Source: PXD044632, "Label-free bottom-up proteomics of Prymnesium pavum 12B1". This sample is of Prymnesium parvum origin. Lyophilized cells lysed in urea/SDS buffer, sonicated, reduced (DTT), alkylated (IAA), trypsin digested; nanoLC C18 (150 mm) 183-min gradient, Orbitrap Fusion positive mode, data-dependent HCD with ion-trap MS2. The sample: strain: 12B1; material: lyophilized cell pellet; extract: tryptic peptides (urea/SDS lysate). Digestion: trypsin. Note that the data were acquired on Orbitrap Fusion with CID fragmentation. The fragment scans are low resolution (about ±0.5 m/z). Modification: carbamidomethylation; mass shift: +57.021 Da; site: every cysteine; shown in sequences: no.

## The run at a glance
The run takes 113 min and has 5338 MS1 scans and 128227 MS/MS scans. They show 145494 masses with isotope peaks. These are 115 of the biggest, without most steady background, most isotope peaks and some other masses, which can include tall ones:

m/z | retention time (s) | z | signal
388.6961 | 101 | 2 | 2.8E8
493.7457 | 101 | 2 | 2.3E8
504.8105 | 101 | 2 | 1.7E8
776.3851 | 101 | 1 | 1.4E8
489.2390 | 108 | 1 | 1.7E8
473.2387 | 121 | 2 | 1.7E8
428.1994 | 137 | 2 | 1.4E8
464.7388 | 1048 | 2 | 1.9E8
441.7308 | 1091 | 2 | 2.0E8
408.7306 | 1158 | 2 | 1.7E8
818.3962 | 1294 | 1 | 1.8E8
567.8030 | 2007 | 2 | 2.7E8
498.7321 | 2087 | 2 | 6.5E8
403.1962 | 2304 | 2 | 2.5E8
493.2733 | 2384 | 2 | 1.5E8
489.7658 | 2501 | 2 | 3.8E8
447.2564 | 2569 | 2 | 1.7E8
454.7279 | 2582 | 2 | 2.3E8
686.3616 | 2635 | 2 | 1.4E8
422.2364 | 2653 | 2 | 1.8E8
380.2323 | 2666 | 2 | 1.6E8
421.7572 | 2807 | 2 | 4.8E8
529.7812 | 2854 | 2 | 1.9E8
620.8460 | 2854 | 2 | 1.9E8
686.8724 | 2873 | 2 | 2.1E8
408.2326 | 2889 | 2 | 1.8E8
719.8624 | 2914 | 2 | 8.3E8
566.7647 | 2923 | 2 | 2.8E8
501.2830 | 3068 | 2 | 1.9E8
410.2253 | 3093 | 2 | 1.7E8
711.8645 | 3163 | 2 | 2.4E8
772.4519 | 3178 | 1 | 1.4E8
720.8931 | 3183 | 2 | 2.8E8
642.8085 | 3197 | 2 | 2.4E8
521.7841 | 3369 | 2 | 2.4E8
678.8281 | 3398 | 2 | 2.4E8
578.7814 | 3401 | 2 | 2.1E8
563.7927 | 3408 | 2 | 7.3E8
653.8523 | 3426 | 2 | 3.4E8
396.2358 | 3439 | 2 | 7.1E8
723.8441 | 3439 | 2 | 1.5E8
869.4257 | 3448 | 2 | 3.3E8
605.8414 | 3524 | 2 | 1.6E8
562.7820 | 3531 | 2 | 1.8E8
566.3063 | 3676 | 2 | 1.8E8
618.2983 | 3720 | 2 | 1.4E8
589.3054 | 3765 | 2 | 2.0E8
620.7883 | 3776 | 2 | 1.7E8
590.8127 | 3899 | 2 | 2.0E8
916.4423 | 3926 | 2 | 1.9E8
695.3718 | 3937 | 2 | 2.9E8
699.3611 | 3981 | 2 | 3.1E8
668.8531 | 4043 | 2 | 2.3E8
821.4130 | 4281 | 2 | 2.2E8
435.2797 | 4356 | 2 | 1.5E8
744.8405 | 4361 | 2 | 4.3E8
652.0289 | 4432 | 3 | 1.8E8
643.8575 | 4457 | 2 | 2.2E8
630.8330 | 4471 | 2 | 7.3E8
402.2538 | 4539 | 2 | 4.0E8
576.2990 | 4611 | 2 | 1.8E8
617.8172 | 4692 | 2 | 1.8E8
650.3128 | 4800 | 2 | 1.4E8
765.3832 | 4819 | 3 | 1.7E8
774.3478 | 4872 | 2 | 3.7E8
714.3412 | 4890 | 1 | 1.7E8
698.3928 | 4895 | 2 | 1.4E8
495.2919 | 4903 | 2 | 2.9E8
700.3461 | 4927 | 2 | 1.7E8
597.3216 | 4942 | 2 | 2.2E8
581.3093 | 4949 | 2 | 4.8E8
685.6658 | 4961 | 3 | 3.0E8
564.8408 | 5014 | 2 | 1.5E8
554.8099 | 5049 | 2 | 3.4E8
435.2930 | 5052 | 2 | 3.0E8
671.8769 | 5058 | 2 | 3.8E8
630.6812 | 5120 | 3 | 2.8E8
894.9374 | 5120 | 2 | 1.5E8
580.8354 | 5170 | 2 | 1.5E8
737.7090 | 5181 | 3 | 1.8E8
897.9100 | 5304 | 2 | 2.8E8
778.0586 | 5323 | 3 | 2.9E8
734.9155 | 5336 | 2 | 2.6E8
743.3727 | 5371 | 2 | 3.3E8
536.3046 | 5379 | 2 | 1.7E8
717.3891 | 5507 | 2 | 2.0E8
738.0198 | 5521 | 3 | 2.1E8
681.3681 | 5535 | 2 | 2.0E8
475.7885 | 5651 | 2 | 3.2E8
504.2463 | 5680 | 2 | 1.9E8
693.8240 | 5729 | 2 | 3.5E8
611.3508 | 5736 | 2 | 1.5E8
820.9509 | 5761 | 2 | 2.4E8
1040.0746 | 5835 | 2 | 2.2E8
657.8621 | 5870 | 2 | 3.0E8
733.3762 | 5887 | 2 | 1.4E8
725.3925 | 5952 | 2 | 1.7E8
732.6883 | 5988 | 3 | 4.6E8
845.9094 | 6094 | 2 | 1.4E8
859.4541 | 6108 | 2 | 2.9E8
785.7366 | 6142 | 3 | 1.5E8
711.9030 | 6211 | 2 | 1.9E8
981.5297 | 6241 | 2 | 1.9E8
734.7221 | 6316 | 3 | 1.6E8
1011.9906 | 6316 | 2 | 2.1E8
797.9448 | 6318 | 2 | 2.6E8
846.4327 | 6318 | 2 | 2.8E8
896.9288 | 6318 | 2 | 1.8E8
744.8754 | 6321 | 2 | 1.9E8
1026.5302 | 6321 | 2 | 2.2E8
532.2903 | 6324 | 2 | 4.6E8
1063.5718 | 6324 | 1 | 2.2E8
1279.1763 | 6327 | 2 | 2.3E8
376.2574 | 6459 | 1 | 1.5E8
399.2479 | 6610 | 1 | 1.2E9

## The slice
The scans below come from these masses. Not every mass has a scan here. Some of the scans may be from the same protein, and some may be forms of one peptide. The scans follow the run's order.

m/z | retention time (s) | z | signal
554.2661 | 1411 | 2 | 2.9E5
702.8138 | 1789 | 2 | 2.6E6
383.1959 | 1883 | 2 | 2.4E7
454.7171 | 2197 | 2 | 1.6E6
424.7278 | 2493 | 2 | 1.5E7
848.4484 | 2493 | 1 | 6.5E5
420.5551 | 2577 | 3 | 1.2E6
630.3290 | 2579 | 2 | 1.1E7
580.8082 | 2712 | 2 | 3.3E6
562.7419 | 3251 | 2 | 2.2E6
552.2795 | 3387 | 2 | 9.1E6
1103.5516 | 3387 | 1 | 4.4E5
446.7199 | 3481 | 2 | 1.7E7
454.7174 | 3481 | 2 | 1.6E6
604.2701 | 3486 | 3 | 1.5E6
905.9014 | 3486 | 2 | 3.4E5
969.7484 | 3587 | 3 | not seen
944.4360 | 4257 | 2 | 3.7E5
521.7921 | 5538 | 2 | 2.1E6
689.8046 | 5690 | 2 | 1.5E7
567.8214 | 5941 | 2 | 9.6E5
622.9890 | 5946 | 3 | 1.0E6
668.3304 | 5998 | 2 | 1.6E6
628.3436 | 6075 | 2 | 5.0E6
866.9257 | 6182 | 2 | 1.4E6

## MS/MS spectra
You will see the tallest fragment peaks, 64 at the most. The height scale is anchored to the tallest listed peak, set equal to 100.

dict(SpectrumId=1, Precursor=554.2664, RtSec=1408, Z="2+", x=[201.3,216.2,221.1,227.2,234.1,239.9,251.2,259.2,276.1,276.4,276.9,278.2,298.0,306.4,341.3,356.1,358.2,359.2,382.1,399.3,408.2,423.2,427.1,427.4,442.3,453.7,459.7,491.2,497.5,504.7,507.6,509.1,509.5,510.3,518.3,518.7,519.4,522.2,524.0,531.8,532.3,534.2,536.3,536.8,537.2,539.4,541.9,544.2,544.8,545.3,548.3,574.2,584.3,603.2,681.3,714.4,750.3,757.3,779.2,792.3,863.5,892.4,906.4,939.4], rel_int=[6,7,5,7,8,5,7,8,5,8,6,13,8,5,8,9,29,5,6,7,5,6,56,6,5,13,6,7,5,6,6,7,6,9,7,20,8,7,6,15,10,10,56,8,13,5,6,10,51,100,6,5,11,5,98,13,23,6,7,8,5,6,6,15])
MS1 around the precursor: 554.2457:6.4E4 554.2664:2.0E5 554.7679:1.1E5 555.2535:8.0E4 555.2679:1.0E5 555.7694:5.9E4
Candidates, best first:
  APEEPPEPGGK - 0.99
Source protein: Uncharacterized protein (AB1Y20_007379, A0AB34IXP4)
Labelled peaks: b3 298.0, y4 358.2, y4 isotope 359.2, b4 427.1, y10 2+ 518.7, precursor-H2O 2+ 545.3, y6 584.3, b6-H2O 603.2, y7 681.3, b7 750.3, y8-H2O 792.3, y9 939.4

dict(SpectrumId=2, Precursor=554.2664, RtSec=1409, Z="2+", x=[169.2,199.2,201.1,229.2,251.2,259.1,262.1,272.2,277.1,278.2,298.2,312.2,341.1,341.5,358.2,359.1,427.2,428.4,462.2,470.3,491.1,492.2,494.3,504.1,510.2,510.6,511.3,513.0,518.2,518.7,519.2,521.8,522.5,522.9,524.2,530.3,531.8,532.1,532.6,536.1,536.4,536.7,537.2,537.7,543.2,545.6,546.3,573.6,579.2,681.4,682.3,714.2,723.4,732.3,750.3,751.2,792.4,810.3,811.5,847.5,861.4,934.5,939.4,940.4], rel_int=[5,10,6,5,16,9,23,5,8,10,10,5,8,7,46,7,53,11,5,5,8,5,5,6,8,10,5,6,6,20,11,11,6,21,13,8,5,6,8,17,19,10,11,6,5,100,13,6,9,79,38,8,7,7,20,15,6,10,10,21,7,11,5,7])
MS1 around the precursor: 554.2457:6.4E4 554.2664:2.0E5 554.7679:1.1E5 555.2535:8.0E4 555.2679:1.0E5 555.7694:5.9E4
Same precursor as scan 1 and at about the same time. Shared peaks include that scan's b3, b4, b7, y4, y7, y9 and y10 2+.
Candidates, best first:
  APEEPPEPGGK - 0.99
Source protein: Uncharacterized protein (AB1Y20_007379, A0AB34IXP4)
Labelled peaks: b2 169.2, b3 298.2, y4 358.2, y4 isotope 359.1, b4 427.2, b4 isotope 428.4, y10 2+ 518.7, b5 524.2, precursor-H2O 2+ 545.6, y7 681.4, y7 isotope 682.3, b7-H2O 732.3, b7 750.3, y8-H2O 792.4, y8 810.3, b8 847.5, y9 939.4

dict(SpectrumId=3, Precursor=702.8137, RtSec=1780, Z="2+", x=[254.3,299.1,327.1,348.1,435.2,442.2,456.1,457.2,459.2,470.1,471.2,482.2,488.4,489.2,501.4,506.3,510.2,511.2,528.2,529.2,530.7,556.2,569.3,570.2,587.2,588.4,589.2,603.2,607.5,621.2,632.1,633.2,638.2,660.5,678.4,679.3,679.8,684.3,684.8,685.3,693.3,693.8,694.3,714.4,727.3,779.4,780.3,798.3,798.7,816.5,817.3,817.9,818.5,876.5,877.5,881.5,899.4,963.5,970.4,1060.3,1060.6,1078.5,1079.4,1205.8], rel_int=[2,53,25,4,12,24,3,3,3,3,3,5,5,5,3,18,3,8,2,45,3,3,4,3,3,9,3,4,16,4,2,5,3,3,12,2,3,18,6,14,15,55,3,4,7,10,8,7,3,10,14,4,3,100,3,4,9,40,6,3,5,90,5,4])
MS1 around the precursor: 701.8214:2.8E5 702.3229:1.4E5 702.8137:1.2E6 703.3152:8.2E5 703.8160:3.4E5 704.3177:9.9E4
Candidates, best first:
  YYDSPTATASNSK - 0.99
Source protein: Uncharacterized protein (AB1Y20_023197, A0AB34JER7)
Labelled peaks: a2 299.1, b2 327.1, y3 348.1, y4 435.2, b3 442.2, y10 2+ 482.2, y5-H2O 488.4, y5 506.3, b4-H2O 511.2, b4 529.2, y6 607.5, y7 678.4, y7 isotope 679.3, precursor-H2O 2+ 693.8, b6 727.3, y8 779.4, b7 798.3, y9 876.5, y9 isotope 877.5, b8-H2O 881.5, b8 899.4, y10 963.5, b9 970.4, y11 1078.5, y11 isotope 1079.4

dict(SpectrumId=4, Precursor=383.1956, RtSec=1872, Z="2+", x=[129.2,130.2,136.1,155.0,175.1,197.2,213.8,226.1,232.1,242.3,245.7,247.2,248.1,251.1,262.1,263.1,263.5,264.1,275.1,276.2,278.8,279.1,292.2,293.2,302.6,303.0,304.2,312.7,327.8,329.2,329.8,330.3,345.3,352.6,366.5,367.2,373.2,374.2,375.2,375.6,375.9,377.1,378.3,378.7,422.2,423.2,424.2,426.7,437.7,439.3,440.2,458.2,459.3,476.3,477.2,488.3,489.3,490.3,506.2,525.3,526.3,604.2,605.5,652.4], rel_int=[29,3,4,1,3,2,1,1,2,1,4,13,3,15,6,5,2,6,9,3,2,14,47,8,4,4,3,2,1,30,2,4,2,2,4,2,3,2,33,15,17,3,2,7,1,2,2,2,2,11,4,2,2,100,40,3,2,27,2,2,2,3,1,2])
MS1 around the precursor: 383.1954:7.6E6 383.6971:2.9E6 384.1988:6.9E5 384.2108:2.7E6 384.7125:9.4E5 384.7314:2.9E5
Candidates, best first: unassigned

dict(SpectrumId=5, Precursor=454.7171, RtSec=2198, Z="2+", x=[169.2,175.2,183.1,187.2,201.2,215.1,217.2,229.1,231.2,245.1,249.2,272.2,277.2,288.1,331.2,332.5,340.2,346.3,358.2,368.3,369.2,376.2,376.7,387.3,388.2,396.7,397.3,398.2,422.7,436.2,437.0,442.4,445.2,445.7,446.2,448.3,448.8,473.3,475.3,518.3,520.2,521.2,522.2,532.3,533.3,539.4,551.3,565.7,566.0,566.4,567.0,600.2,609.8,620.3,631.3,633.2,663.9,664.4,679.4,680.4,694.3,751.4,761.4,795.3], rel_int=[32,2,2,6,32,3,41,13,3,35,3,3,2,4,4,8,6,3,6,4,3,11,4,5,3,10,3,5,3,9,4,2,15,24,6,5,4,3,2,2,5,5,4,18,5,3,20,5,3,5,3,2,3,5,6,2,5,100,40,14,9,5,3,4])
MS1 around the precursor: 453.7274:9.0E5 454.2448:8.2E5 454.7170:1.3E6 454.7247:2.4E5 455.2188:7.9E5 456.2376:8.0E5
Candidates, best first:
  LMLDNM[+15.9949]R - 0.98
Source protein: Photosystem II 11 kDa protein (AB1Y20_019571, A0AB34JS57)
Labelled peaks: y1 175.2, a2 217.2, b2 245.1, y5 2+ 332.5, b3-H2O 340.2, b3 358.2, y3 436.2, precursor-H2O 2+ 445.7, b4 473.3, y4 551.3, y5 664.4, y6 795.3

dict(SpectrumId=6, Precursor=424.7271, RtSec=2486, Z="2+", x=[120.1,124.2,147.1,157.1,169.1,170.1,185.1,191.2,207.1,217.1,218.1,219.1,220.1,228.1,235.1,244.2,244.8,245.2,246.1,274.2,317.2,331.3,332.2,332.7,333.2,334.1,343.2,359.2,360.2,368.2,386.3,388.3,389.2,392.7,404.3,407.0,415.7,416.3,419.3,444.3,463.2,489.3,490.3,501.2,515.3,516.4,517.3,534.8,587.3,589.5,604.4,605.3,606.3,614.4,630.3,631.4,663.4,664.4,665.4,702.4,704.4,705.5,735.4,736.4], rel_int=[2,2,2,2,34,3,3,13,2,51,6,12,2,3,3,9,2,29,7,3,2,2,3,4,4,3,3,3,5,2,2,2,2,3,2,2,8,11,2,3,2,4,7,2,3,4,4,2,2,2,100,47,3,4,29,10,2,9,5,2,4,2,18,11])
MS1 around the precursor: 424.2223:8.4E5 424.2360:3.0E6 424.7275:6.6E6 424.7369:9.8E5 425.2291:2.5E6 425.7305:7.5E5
Candidates, best first:
  GSDVFVPK - 0.90
  LMDTAGLK - 0.05
Source protein: Uncharacterized protein (AB1Y20_023197, A0AB34JER7)
Labelled peaks, assuming the first: imm. F 120.1, y2 244.2, y3 343.2, b4 359.2, precursor-H2O 2+ 415.7, y4 490.3, b6-H2O 587.3, y5 589.5, y6 704.4, y6 isotope 705.5

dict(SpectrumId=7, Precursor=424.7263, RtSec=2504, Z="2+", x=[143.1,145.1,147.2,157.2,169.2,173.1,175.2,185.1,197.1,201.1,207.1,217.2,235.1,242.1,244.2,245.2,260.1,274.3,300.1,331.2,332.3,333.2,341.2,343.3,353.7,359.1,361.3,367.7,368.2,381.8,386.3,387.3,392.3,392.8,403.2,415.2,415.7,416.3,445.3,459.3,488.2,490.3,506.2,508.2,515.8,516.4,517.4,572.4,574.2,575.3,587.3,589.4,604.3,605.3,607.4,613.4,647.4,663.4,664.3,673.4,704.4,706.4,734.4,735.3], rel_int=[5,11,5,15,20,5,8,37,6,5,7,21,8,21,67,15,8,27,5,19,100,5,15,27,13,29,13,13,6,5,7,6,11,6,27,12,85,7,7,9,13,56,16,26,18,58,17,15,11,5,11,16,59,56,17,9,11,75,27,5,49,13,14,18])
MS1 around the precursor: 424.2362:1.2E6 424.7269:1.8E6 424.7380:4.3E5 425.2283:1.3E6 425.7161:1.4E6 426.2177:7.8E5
Same precursor as scan 6 and at about the same time. The peaks in common include that scan's b4, y2, y3, y4, y5 and y6.
Candidates, best first:
  GSDVFVPK - 0.99
Source protein: Uncharacterized protein (AB1Y20_023197, A0AB34JER7)
Labelled peaks: b2 145.1, y1 147.2, b3-H2O 242.1, y2 244.2, b3 260.1, b4-H2O 341.2, y3 343.3, b4 359.1, precursor-H2O 2+ 415.7, b5-H2O 488.2, y4 490.3, b5 506.2, y5-NH3 572.4, b6-H2O 587.3, y5 589.4, y6 704.4

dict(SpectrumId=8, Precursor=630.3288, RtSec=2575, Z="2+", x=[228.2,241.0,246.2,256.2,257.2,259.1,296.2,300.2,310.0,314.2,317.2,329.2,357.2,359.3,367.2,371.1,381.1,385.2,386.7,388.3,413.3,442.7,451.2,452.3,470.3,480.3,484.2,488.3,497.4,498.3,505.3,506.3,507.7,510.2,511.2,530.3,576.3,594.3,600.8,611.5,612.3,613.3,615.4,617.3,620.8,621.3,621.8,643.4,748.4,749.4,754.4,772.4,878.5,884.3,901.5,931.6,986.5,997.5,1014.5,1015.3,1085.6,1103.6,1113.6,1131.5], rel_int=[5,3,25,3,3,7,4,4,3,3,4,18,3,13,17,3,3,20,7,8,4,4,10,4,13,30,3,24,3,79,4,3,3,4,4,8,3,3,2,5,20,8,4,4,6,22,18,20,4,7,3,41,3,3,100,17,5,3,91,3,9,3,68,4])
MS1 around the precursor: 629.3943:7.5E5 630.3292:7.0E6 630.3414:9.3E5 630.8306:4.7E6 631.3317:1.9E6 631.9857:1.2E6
Candidates, best first:
  RGDSNIEEIVK - 0.99
Source protein: Photosystem II 11 kDa protein (AB1Y20_019571, A0AB34JS57)
Labelled peaks: y2-H2O 228.2, y2 246.2, b3 329.2, y3 359.3, a4 388.3, b8 2+ 451.2, y4-H2O 470.3, y4 488.3, b5 530.3, a6 615.4, y5 617.3, precursor-H2O 2+ 621.3, b6 643.4, b7-H2O 754.4, b7 772.4, b8-NH3 884.3, b8 901.5, y8 931.6, a9 986.5, b9-NH3 997.5, b9 1014.5, y10-H2O or a10 1085.6, y10 1103.6, b10 1113.6

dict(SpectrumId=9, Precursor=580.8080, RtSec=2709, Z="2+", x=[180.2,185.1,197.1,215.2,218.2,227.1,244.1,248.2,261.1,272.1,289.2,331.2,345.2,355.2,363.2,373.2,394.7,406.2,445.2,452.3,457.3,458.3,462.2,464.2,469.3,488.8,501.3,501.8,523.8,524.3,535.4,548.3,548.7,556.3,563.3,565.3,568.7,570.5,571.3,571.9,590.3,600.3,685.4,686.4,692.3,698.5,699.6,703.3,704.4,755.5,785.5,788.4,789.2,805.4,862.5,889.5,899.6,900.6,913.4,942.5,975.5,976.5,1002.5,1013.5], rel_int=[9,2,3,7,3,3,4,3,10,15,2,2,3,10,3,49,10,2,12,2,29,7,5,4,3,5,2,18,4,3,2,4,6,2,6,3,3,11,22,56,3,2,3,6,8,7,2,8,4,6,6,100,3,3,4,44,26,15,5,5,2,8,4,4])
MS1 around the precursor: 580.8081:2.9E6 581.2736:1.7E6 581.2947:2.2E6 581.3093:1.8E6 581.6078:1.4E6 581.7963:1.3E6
Candidates, best first:
  LANGLEVTDTK - 0.99
Source protein: peptidylprolyl isomerase (AB1Y20_016014, A0AB34K062)
Labelled peaks: b2 185.1, y2 248.2, y3-H2O 345.2, y3 363.2, b5-NH3 452.3, y4 464.2, b5 469.3, y5 563.3, precursor-H2O 2+ 571.9, y6 692.3, y7-NH3 788.4, y7 805.4, y8 862.5, b9 913.4, y9 976.5

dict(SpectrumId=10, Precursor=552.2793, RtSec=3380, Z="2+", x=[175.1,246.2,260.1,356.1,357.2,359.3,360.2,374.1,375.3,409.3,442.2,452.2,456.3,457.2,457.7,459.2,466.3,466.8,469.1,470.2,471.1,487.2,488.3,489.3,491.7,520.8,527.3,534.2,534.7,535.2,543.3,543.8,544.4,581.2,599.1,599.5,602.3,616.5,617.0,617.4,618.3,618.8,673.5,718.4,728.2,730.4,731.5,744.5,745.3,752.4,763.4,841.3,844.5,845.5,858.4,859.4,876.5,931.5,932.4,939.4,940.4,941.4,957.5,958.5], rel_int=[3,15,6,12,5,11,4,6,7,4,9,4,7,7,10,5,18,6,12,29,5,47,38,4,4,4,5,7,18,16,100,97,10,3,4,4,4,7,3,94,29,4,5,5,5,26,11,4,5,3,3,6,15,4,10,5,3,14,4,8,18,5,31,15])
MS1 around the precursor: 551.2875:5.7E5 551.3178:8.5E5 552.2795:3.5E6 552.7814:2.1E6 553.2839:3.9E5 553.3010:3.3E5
Relative to scan 8, the neutral mass is about 156.10 Da lighter. Recurring here: scan 8's y2, y3, y5 and y8. Shifted by that mass: that scan's b5 to 374.1 (b4 here), b6 to 487.2 (b5 here), b8 to 745.3 (b7 here), b9 to 858.4 (b8 here), b10 to 957.5 (b9 here).
Candidates, best first:
  GDSNIEEIVK - 0.99
Source protein: Photosystem II 11 kDa protein (AB1Y20_019571, A0AB34JS57)
Labelled peaks: y2 246.2, b3 260.1, b4-H2O 356.1, y3 359.3, y3 isotope 360.2, b4 374.1, a5 459.2, y8 2+ 466.3, b5-H2O 469.1, b5-NH3 470.2, b5-NH3 isotope 471.1, b5 487.2, precursor-H2O 2+ 543.3, y5 617.4, y5 isotope 618.3, b7-NH3 728.2, y6 730.4, y6 isotope 731.5, b7 745.3, y7 844.5, y7 isotope 845.5, b8 858.4, b8 isotope 859.4, y8 931.5, y8 isotope 932.4, b9-H2O 939.4, b9-NH3 940.4, b9-NH3 isotope 941.4, b9 957.5, b9 isotope 958.5

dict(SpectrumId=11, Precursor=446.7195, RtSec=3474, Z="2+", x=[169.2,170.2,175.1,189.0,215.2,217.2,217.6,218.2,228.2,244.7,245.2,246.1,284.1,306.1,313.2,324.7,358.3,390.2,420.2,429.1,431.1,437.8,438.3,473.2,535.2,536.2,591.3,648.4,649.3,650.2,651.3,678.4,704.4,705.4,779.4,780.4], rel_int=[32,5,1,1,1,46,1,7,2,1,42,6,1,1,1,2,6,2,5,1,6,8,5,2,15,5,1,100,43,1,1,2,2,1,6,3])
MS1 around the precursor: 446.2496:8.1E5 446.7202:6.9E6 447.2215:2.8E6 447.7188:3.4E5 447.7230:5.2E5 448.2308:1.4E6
Against scan 5, the neutral mass is about 16.00 Da lighter. Recurring here: scan 5's b2, b3 and b4. Shifted by that mass, divided by the ion's charge: scan 5's y3 to 420.2, y4 to 535.2, y5 to 648.4, y5 2+ to 324.7, y6 to 779.4.
Candidates, best first:
  LMLDNMR - 0.99
Source protein: Photosystem II 11 kDa protein (AB1Y20_019571, A0AB34JS57)
Labelled peaks: a2 217.2, b2 245.2, y5 2+ 324.7, b3 358.3, y6 2+ 390.2, y3 420.2, precursor-H2O 2+ 437.8, b4 473.2, y4 535.2, y4 isotope 536.2, y5 648.4, y5 isotope 649.3, y6 779.4, y6 isotope 780.4

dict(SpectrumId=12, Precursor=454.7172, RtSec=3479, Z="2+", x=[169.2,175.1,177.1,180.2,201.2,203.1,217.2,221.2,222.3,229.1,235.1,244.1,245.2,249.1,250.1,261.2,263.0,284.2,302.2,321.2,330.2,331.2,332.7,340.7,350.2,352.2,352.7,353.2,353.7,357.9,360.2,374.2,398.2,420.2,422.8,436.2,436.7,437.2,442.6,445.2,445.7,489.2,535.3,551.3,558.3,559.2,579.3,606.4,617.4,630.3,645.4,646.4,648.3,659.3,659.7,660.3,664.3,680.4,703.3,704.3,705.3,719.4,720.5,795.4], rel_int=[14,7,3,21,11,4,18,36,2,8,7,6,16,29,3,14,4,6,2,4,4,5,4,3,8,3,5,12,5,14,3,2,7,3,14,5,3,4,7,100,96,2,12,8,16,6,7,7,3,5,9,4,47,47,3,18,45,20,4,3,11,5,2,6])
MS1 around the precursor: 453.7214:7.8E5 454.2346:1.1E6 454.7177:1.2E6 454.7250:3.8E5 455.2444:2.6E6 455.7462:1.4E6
Relative to scan 11, the neutral mass is about 16.00 Da heavier. Shared peaks include scan 11's y3, y4 and y5. Shifted by that mass: scan 11's b2 to 261.2, b3 to 374.2, b4 to 489.2, y6 to 795.4.
Candidates, best first:
  LM[+15.9949]LDNMR - 0.80
  LMLDNM[+15.9949]R - 0.15
Source protein: Photosystem II 11 kDa protein (AB1Y20_019571, A0AB34JS57)
Labelled peaks, assuming the first: y1 175.1, b2 261.2, b3 374.2, y3 420.2, precursor-H2O 2+ 445.7, b4 489.2, y4 535.3, y5-H2O 630.3, y5 648.3, y6 795.4

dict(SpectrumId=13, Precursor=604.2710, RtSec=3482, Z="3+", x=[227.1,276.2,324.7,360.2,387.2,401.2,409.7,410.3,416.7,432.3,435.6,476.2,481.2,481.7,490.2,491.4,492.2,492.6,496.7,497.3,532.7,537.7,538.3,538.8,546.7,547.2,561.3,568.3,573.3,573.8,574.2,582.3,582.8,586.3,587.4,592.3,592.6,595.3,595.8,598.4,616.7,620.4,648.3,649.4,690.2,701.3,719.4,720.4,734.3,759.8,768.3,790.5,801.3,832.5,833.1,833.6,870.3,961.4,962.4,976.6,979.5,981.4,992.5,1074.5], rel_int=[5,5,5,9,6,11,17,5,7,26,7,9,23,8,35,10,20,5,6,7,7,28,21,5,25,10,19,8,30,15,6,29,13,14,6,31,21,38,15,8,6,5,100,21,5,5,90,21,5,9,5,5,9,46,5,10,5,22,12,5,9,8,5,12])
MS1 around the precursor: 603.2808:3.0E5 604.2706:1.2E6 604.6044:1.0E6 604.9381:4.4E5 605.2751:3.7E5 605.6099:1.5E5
Candidates, best first:
  EYQHNFCLASEGVEK - 0.99
Source protein: Uncharacterized protein (AB1Y20_023197, A0AB34JER7)
Labelled peaks: y2 276.2, y6 2+ 324.7, y7 2+ 360.2, b6 2+ 410.3, y8 2+ 416.7, y4 432.3, b7-H2O 2+ 481.2, b7 2+ 490.2, y9 2+ 496.7, b8-H2O 2+ 537.7, b8 2+ 546.7, y5 561.3, b9-H2O 2+ 573.3, b9 2+ 582.3, precursor-H2O 3+ 598.4, b10-H2O 2+ 616.7, y6 648.3, y6 isotope 649.4, b11 2+ 690.2, y7 719.4, y7 isotope 720.4, b13 2+ 768.3, b6-H2O 801.3, y8 832.5, b7 979.5, y9 992.5, b8-H2O 1074.5

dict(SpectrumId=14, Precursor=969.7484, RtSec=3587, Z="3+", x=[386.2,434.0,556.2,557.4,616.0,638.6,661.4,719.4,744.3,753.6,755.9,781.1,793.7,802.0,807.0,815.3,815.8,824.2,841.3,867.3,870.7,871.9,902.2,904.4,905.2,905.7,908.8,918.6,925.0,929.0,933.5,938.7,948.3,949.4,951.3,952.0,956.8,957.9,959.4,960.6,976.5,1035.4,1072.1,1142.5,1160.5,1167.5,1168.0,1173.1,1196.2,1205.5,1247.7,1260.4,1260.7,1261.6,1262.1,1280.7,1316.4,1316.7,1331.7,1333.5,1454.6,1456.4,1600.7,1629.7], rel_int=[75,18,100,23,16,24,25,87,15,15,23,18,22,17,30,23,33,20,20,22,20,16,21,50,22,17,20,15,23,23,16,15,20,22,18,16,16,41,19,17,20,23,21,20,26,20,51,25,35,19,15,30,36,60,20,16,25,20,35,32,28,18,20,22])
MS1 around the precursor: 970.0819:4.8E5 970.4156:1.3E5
Candidates, best first:
  EFGNDGMSHGGATNNSAGGGNAGQYGLGPGR - 0.90
Source protein: Serine/threonine-protein phosphatase 1 regulatory subunit 10 (AB1Y20_008818, A0AB34IUY0)
Labelled peaks: y4 386.2, y6 556.2, y6 isotope 557.4, y7 719.4, y18 2+ or b17 2+ 824.2, y9 904.4, y9 isotope 905.2, y21 2+ 938.7, b21-H2O 2+ or y22-H2O 2+ 957.9, y23 2+ 1035.4, b12-H2O 1142.5, b12 1160.5, b25-H2O 2+ 1167.5, y26 2+ 1173.1, b26-H2O 2+ 1196.2, b26 2+ 1205.5, y14 1260.7, b27 2+ or b13 1261.6, y29 2+ 1316.4, y15 1331.7, b17-H2O or y18-NH3 1629.7

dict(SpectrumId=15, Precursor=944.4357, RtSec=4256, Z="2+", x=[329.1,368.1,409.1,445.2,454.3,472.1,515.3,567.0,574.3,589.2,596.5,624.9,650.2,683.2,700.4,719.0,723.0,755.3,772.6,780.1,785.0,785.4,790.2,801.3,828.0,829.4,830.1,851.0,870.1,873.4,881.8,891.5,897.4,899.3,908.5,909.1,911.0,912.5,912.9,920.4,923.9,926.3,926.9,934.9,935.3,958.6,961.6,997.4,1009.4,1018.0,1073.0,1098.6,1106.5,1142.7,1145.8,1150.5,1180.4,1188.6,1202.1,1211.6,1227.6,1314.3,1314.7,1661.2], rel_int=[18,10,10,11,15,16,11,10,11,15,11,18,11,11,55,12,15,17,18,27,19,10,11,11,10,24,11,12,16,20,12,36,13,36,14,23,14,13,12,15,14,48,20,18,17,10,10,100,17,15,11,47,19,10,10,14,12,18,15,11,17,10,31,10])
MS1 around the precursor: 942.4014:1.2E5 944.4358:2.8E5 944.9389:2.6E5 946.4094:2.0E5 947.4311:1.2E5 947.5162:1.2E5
Candidates, best first:
  TNGLGMSETPAEPAIEDR - 0.90
Source protein: Serine/threonine-protein phosphatase 1 regulatory subunit 10 (AB1Y20_008818, A0AB34IUY0)
Labelled peaks: y4-NH3 515.3, b6 574.3, y6 700.4, y7 829.4, b9-H2O 873.4, b9 891.5, y9 997.4, y10 1098.6, b12 1188.6, y11 1227.6, y12 1314.7

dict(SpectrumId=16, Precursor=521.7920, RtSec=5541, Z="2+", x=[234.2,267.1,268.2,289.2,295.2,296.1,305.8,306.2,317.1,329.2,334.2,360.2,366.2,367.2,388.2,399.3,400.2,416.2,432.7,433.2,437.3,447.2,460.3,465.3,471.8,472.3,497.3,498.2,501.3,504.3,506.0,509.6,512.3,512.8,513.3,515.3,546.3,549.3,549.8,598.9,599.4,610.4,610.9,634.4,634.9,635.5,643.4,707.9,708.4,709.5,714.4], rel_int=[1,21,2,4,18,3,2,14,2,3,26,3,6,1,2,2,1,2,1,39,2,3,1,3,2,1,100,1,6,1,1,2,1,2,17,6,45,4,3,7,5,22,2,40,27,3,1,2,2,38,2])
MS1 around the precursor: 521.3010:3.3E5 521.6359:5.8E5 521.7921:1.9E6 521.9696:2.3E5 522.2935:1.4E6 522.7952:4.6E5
Candidates, best first:
  WFVLPAPGR - 0.99
Source protein: Uncharacterized protein (AB1Y20_023197, A0AB34JER7)
Labelled peaks: a2 306.2, b2-NH3 317.1, y3 329.2, b2 334.2, b3 433.2, y5 497.3, y5 isotope 498.2, b4 546.3, y6 610.4, y7 709.5

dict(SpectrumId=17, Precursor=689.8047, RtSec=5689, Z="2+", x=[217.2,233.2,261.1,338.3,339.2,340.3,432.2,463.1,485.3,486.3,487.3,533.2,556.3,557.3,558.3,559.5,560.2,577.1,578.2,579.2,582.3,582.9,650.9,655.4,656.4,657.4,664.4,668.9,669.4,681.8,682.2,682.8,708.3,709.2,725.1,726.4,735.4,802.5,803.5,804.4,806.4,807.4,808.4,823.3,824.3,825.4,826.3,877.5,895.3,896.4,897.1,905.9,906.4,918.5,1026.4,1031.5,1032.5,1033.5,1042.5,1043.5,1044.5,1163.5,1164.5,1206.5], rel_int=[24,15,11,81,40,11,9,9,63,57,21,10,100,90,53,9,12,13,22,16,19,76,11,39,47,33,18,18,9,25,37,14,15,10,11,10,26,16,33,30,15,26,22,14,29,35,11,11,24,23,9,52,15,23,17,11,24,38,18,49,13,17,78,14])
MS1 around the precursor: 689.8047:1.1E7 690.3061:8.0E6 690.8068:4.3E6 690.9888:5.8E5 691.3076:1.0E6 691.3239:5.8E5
Candidates, best first:
  SEMNDFVAFYR - 0.99
Source protein: Photosystem II 11 kDa protein (AB1Y20_019571, A0AB34JS57)
Labelled peaks: b2 217.2, y2 338.3, y3 485.3, y4 556.3, b5-NH3 560.2, b5 577.1, y5 655.4, y6 802.5, b7-NH3 806.4, b7 823.3, b8-NH3 877.5, y8 1031.5

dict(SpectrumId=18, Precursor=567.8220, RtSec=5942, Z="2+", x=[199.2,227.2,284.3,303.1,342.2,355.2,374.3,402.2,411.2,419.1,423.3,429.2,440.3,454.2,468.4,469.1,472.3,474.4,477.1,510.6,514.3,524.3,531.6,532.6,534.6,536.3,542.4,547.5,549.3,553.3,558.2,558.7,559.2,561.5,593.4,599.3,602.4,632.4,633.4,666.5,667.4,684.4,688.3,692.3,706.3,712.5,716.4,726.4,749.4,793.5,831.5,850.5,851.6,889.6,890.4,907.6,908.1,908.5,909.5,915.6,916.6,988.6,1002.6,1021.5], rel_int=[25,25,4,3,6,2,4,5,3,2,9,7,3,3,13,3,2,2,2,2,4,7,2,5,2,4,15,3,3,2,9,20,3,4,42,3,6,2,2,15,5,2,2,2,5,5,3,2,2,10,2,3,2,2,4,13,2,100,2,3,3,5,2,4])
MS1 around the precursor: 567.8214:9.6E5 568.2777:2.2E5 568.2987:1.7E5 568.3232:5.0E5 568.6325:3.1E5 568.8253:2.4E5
Candidates, best first:
  LLDSLGLFEK - 0.99
Source protein: Uncharacterized protein (AB1Y20_023321, A0AB34JDQ5)
Labelled peaks: a2 199.2, b2 227.2, b3 342.2, b4-H2O 411.2, y3 423.3, b4 429.2, a5 514.3, b5-H2O 524.3, y4 536.3, b5 542.4, precursor-H2O 2+ 558.7, y5 593.4, b6 599.3, b7 712.5, y7 793.5, a8 831.5, y8-H2O 890.4, y8 908.5, y8 isotope 909.5, b9 988.6, y9 1021.5

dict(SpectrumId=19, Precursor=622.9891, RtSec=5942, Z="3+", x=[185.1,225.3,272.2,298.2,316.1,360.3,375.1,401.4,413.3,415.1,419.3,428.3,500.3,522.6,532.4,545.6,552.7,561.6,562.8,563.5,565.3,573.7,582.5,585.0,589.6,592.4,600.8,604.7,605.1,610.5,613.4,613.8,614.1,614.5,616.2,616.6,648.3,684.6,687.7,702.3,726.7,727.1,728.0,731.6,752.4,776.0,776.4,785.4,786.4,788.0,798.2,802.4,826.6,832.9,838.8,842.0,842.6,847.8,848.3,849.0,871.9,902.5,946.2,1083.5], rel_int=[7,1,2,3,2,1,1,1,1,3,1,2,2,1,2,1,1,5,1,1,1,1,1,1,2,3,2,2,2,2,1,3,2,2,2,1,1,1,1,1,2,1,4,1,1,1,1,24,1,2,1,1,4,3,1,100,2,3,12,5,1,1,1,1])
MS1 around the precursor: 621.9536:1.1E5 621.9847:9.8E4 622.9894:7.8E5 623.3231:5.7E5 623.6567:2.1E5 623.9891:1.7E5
Candidates, best first:
  AILDSMGLTYADALEKR - 0.99
Source protein: Uncharacterized protein (AB1Y20_023197, A0AB34JER7)
Labelled peaks: b2 185.1, b3 298.2, y3-NH3 415.1, y13 2+ 728.0, y14 2+ or y7-NH3 785.4, y15-H2O 2+ 832.9, y15 2+ 842.0

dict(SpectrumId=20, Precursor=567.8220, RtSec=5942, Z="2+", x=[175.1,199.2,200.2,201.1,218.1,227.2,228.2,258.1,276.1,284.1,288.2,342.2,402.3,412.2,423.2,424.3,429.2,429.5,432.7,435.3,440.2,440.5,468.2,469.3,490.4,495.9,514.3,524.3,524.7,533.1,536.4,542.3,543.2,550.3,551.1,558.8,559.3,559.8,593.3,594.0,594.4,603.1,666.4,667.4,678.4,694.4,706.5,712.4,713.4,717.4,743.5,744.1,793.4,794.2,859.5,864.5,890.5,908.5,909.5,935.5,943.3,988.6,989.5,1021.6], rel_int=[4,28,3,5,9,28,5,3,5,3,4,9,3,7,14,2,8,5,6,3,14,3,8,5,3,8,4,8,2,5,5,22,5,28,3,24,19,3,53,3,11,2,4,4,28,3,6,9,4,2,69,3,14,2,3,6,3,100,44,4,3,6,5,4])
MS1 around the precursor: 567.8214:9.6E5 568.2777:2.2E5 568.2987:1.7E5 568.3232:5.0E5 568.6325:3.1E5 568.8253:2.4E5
Same precursor as scan 18 and at about the same time. Recurring here: that scan's b7, b9, y3, y4, y5, y7, y8 and y9.
Candidates, best first:
  LLDSLGLFEK - 0.99
Source protein: Uncharacterized protein (AB1Y20_023321, A0AB34JDQ5)
Labelled peaks: a2 199.2, b2 227.2, y2-H2O 258.1, y2 276.1, b3 342.2, y3 423.2, y3 isotope 424.3, b4 429.2, b5-H2O 524.3, y4 536.4, b5 542.3, b5 isotope 543.2, precursor-H2O 2+ 558.8, y5 593.3, b7-H2O 694.4, y6 706.5, b7 712.4, b7 isotope 713.4, y7 793.4, b8 859.5, y8-H2O 890.5, y8 908.5, y8 isotope 909.5, b9 988.6, b9 isotope 989.5, y9 1021.6

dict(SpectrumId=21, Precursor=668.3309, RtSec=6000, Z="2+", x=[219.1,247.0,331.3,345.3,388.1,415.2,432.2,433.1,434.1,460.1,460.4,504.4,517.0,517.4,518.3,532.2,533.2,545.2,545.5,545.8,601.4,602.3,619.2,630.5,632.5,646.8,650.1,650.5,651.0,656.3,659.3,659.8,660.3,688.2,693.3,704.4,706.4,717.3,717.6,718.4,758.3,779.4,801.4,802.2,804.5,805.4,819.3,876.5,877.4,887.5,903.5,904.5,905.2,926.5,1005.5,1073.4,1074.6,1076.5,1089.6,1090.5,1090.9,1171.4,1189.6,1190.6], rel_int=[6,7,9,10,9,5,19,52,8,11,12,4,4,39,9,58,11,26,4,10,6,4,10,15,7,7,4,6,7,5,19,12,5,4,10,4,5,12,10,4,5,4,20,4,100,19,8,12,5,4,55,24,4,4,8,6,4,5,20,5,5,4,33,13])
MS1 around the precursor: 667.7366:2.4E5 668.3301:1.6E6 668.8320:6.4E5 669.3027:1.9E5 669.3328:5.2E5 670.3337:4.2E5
Candidates, best first:
  DMWVSSIGEAIK - 0.99
Source protein: Uncharacterized protein (AB1Y20_023197, A0AB34JER7)
Labelled peaks: a2 219.1, b2 247.0, y3 331.3, b3-H2O 415.2, b3 433.1, b3 isotope 434.1, y4 460.4, y5 517.4, y5 isotope 518.3, b4 532.2, b4 isotope 533.2, y10 2+ 545.2, b5-H2O 601.4, b5 619.2, y6 630.5, precursor-H2O 2+ 659.3, b6-H2O 688.2, b6 706.4, y7 717.3, b7-H2O 801.4, b7-H2O isotope 802.2, y8 804.5, y8 isotope 805.4, b7 819.3, b8 876.5, b8 isotope 877.4, y9 903.5, y9 isotope 904.5, b9 1005.5, b10 1076.5, y10 1089.6, y10 isotope 1090.5, b11 1189.6, b11 isotope 1190.6

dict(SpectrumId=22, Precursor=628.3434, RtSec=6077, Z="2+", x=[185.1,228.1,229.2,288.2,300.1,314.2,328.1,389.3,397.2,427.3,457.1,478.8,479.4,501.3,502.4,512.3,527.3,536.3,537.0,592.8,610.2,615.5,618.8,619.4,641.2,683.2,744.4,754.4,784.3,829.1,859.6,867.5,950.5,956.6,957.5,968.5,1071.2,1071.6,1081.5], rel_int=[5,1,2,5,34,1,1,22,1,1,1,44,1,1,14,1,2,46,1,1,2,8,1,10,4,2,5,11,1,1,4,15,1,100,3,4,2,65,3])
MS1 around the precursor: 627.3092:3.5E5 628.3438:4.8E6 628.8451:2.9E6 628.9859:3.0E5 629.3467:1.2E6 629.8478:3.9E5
Candidates, best first:
  ALDPDELLTLR - 0.99
Source protein: Uncharacterized protein (AB1Y20_023197, A0AB34JER7)
Labelled peaks: b2 185.1, y2 288.2, b3 300.1, y3 389.3, b4 397.2, y8 2+ 478.8, y4 502.4, b5 512.3, y9 2+ 536.3, y5 615.5, precursor-H2O 2+ 619.4, b6 641.2, y6 744.4, b7 754.4, y7 859.6, b8 867.5, b9-H2O 950.5, y8 956.6, y8 isotope 957.5, b9 968.5, y9 1071.6, b10 1081.5

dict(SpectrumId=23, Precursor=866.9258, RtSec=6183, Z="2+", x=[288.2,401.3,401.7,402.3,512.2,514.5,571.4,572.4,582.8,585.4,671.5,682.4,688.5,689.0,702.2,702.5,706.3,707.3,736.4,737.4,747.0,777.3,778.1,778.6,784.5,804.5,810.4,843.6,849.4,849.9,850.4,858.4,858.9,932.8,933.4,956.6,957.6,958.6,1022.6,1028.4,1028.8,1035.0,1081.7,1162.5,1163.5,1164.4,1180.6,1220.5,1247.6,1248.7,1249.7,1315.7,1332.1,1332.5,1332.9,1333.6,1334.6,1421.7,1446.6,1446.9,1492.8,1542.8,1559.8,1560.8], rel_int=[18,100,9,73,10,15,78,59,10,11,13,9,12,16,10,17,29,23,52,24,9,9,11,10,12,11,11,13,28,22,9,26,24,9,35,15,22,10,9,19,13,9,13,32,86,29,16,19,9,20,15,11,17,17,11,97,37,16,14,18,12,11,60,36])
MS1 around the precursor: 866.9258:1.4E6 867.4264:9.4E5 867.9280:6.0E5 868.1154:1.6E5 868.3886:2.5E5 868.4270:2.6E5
Candidates, best first: none found

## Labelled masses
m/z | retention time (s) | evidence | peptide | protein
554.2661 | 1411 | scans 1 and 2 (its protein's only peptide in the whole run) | APEEPPEPGGK | Uncharacterized protein (A0AB34IXP4) (rests on one peptide)
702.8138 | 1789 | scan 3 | YYDSPTATASNSK | Uncharacterized protein (A0AB34JER7)
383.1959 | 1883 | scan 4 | unlabelled | -
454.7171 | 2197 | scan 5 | LMLDNM[+15.9949]R | Photosystem II 11 kDa protein (A0AB34JS57)
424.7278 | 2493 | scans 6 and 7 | GSDVFVPK | Uncharacterized protein (A0AB34JER7)
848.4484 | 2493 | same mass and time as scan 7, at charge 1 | GSDVFVPK | Uncharacterized protein (A0AB34JER7)
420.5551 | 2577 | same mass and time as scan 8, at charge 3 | RGDSNIEEIVK | Photosystem II 11 kDa protein (A0AB34JS57)
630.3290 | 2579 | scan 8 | RGDSNIEEIVK | Photosystem II 11 kDa protein (A0AB34JS57)
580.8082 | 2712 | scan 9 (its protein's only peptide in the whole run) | LANGLEVTDTK | peptidylprolyl isomerase (A0AB34K062) (rests on one peptide)
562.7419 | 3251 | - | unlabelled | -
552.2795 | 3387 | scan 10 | GDSNIEEIVK | Photosystem II 11 kDa protein (A0AB34JS57)
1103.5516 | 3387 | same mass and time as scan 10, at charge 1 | GDSNIEEIVK | Photosystem II 11 kDa protein (A0AB34JS57)
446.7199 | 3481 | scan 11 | LMLDNMR | Photosystem II 11 kDa protein (A0AB34JS57)
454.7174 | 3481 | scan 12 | LM[+15.9949]LDNMR (site uncertain) | Photosystem II 11 kDa protein (A0AB34JS57)
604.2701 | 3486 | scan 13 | EYQHNFCLASEGVEK | Uncharacterized protein (A0AB34JER7)
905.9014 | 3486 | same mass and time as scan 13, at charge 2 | EYQHNFCLASEGVEK | Uncharacterized protein (A0AB34JER7)
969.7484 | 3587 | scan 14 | EFGNDGMSHGGATNNSAGGGNAGQYGLGPGR | Serine/threonine-protein phosphatase 1 regulatory subunit 10 (A0AB34IUY0)
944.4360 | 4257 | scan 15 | TNGLGMSETPAEPAIEDR | Serine/threonine-protein phosphatase 1 regulatory subunit 10 (A0AB34IUY0)
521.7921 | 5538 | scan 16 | WFVLPAPGR | Uncharacterized protein (A0AB34JER7)
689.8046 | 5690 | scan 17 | SEMNDFVAFYR | Photosystem II 11 kDa protein (A0AB34JS57)
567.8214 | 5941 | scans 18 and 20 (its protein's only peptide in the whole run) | LLDSLGLFEK | Uncharacterized protein (A0AB34JDQ5) (rests on one peptide)
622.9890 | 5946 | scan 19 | AILDSMGLTYADALEKR | Uncharacterized protein (A0AB34JER7)
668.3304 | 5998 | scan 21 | DMWVSSIGEAIK | Uncharacterized protein (A0AB34JER7)
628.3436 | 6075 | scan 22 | ALDPDELLTLR | Uncharacterized protein (A0AB34JER7)
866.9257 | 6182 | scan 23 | unlabelled | -

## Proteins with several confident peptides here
- Scans 3, 6, 7, 13, 16, 19, 21 and 22: 7 peptides of Uncharacterized protein (AB1Y20_023197, A0AB34JER7). These scans cover residues 1233-1241, 1249-1261, 1268-1275, 1283-1297, 1316-1327, 1374-1384 and 1390-1406 of its 1416 residues.
- Scans 5, 8, 10, 11, 12 and 17: 4 peptides of Photosystem II 11 kDa protein (AB1Y20_019571, A0AB34JS57). These scans cover residues 81-87, 94-104 and 108-118 of its 172 residues.
- Scans 14 and 15: 2 peptides of Serine/threonine-protein phosphatase 1 regulatory subunit 10 (AB1Y20_008818, A0AB34IUY0). These scans cover residues 480-497 and 779-809 of its 825 residues.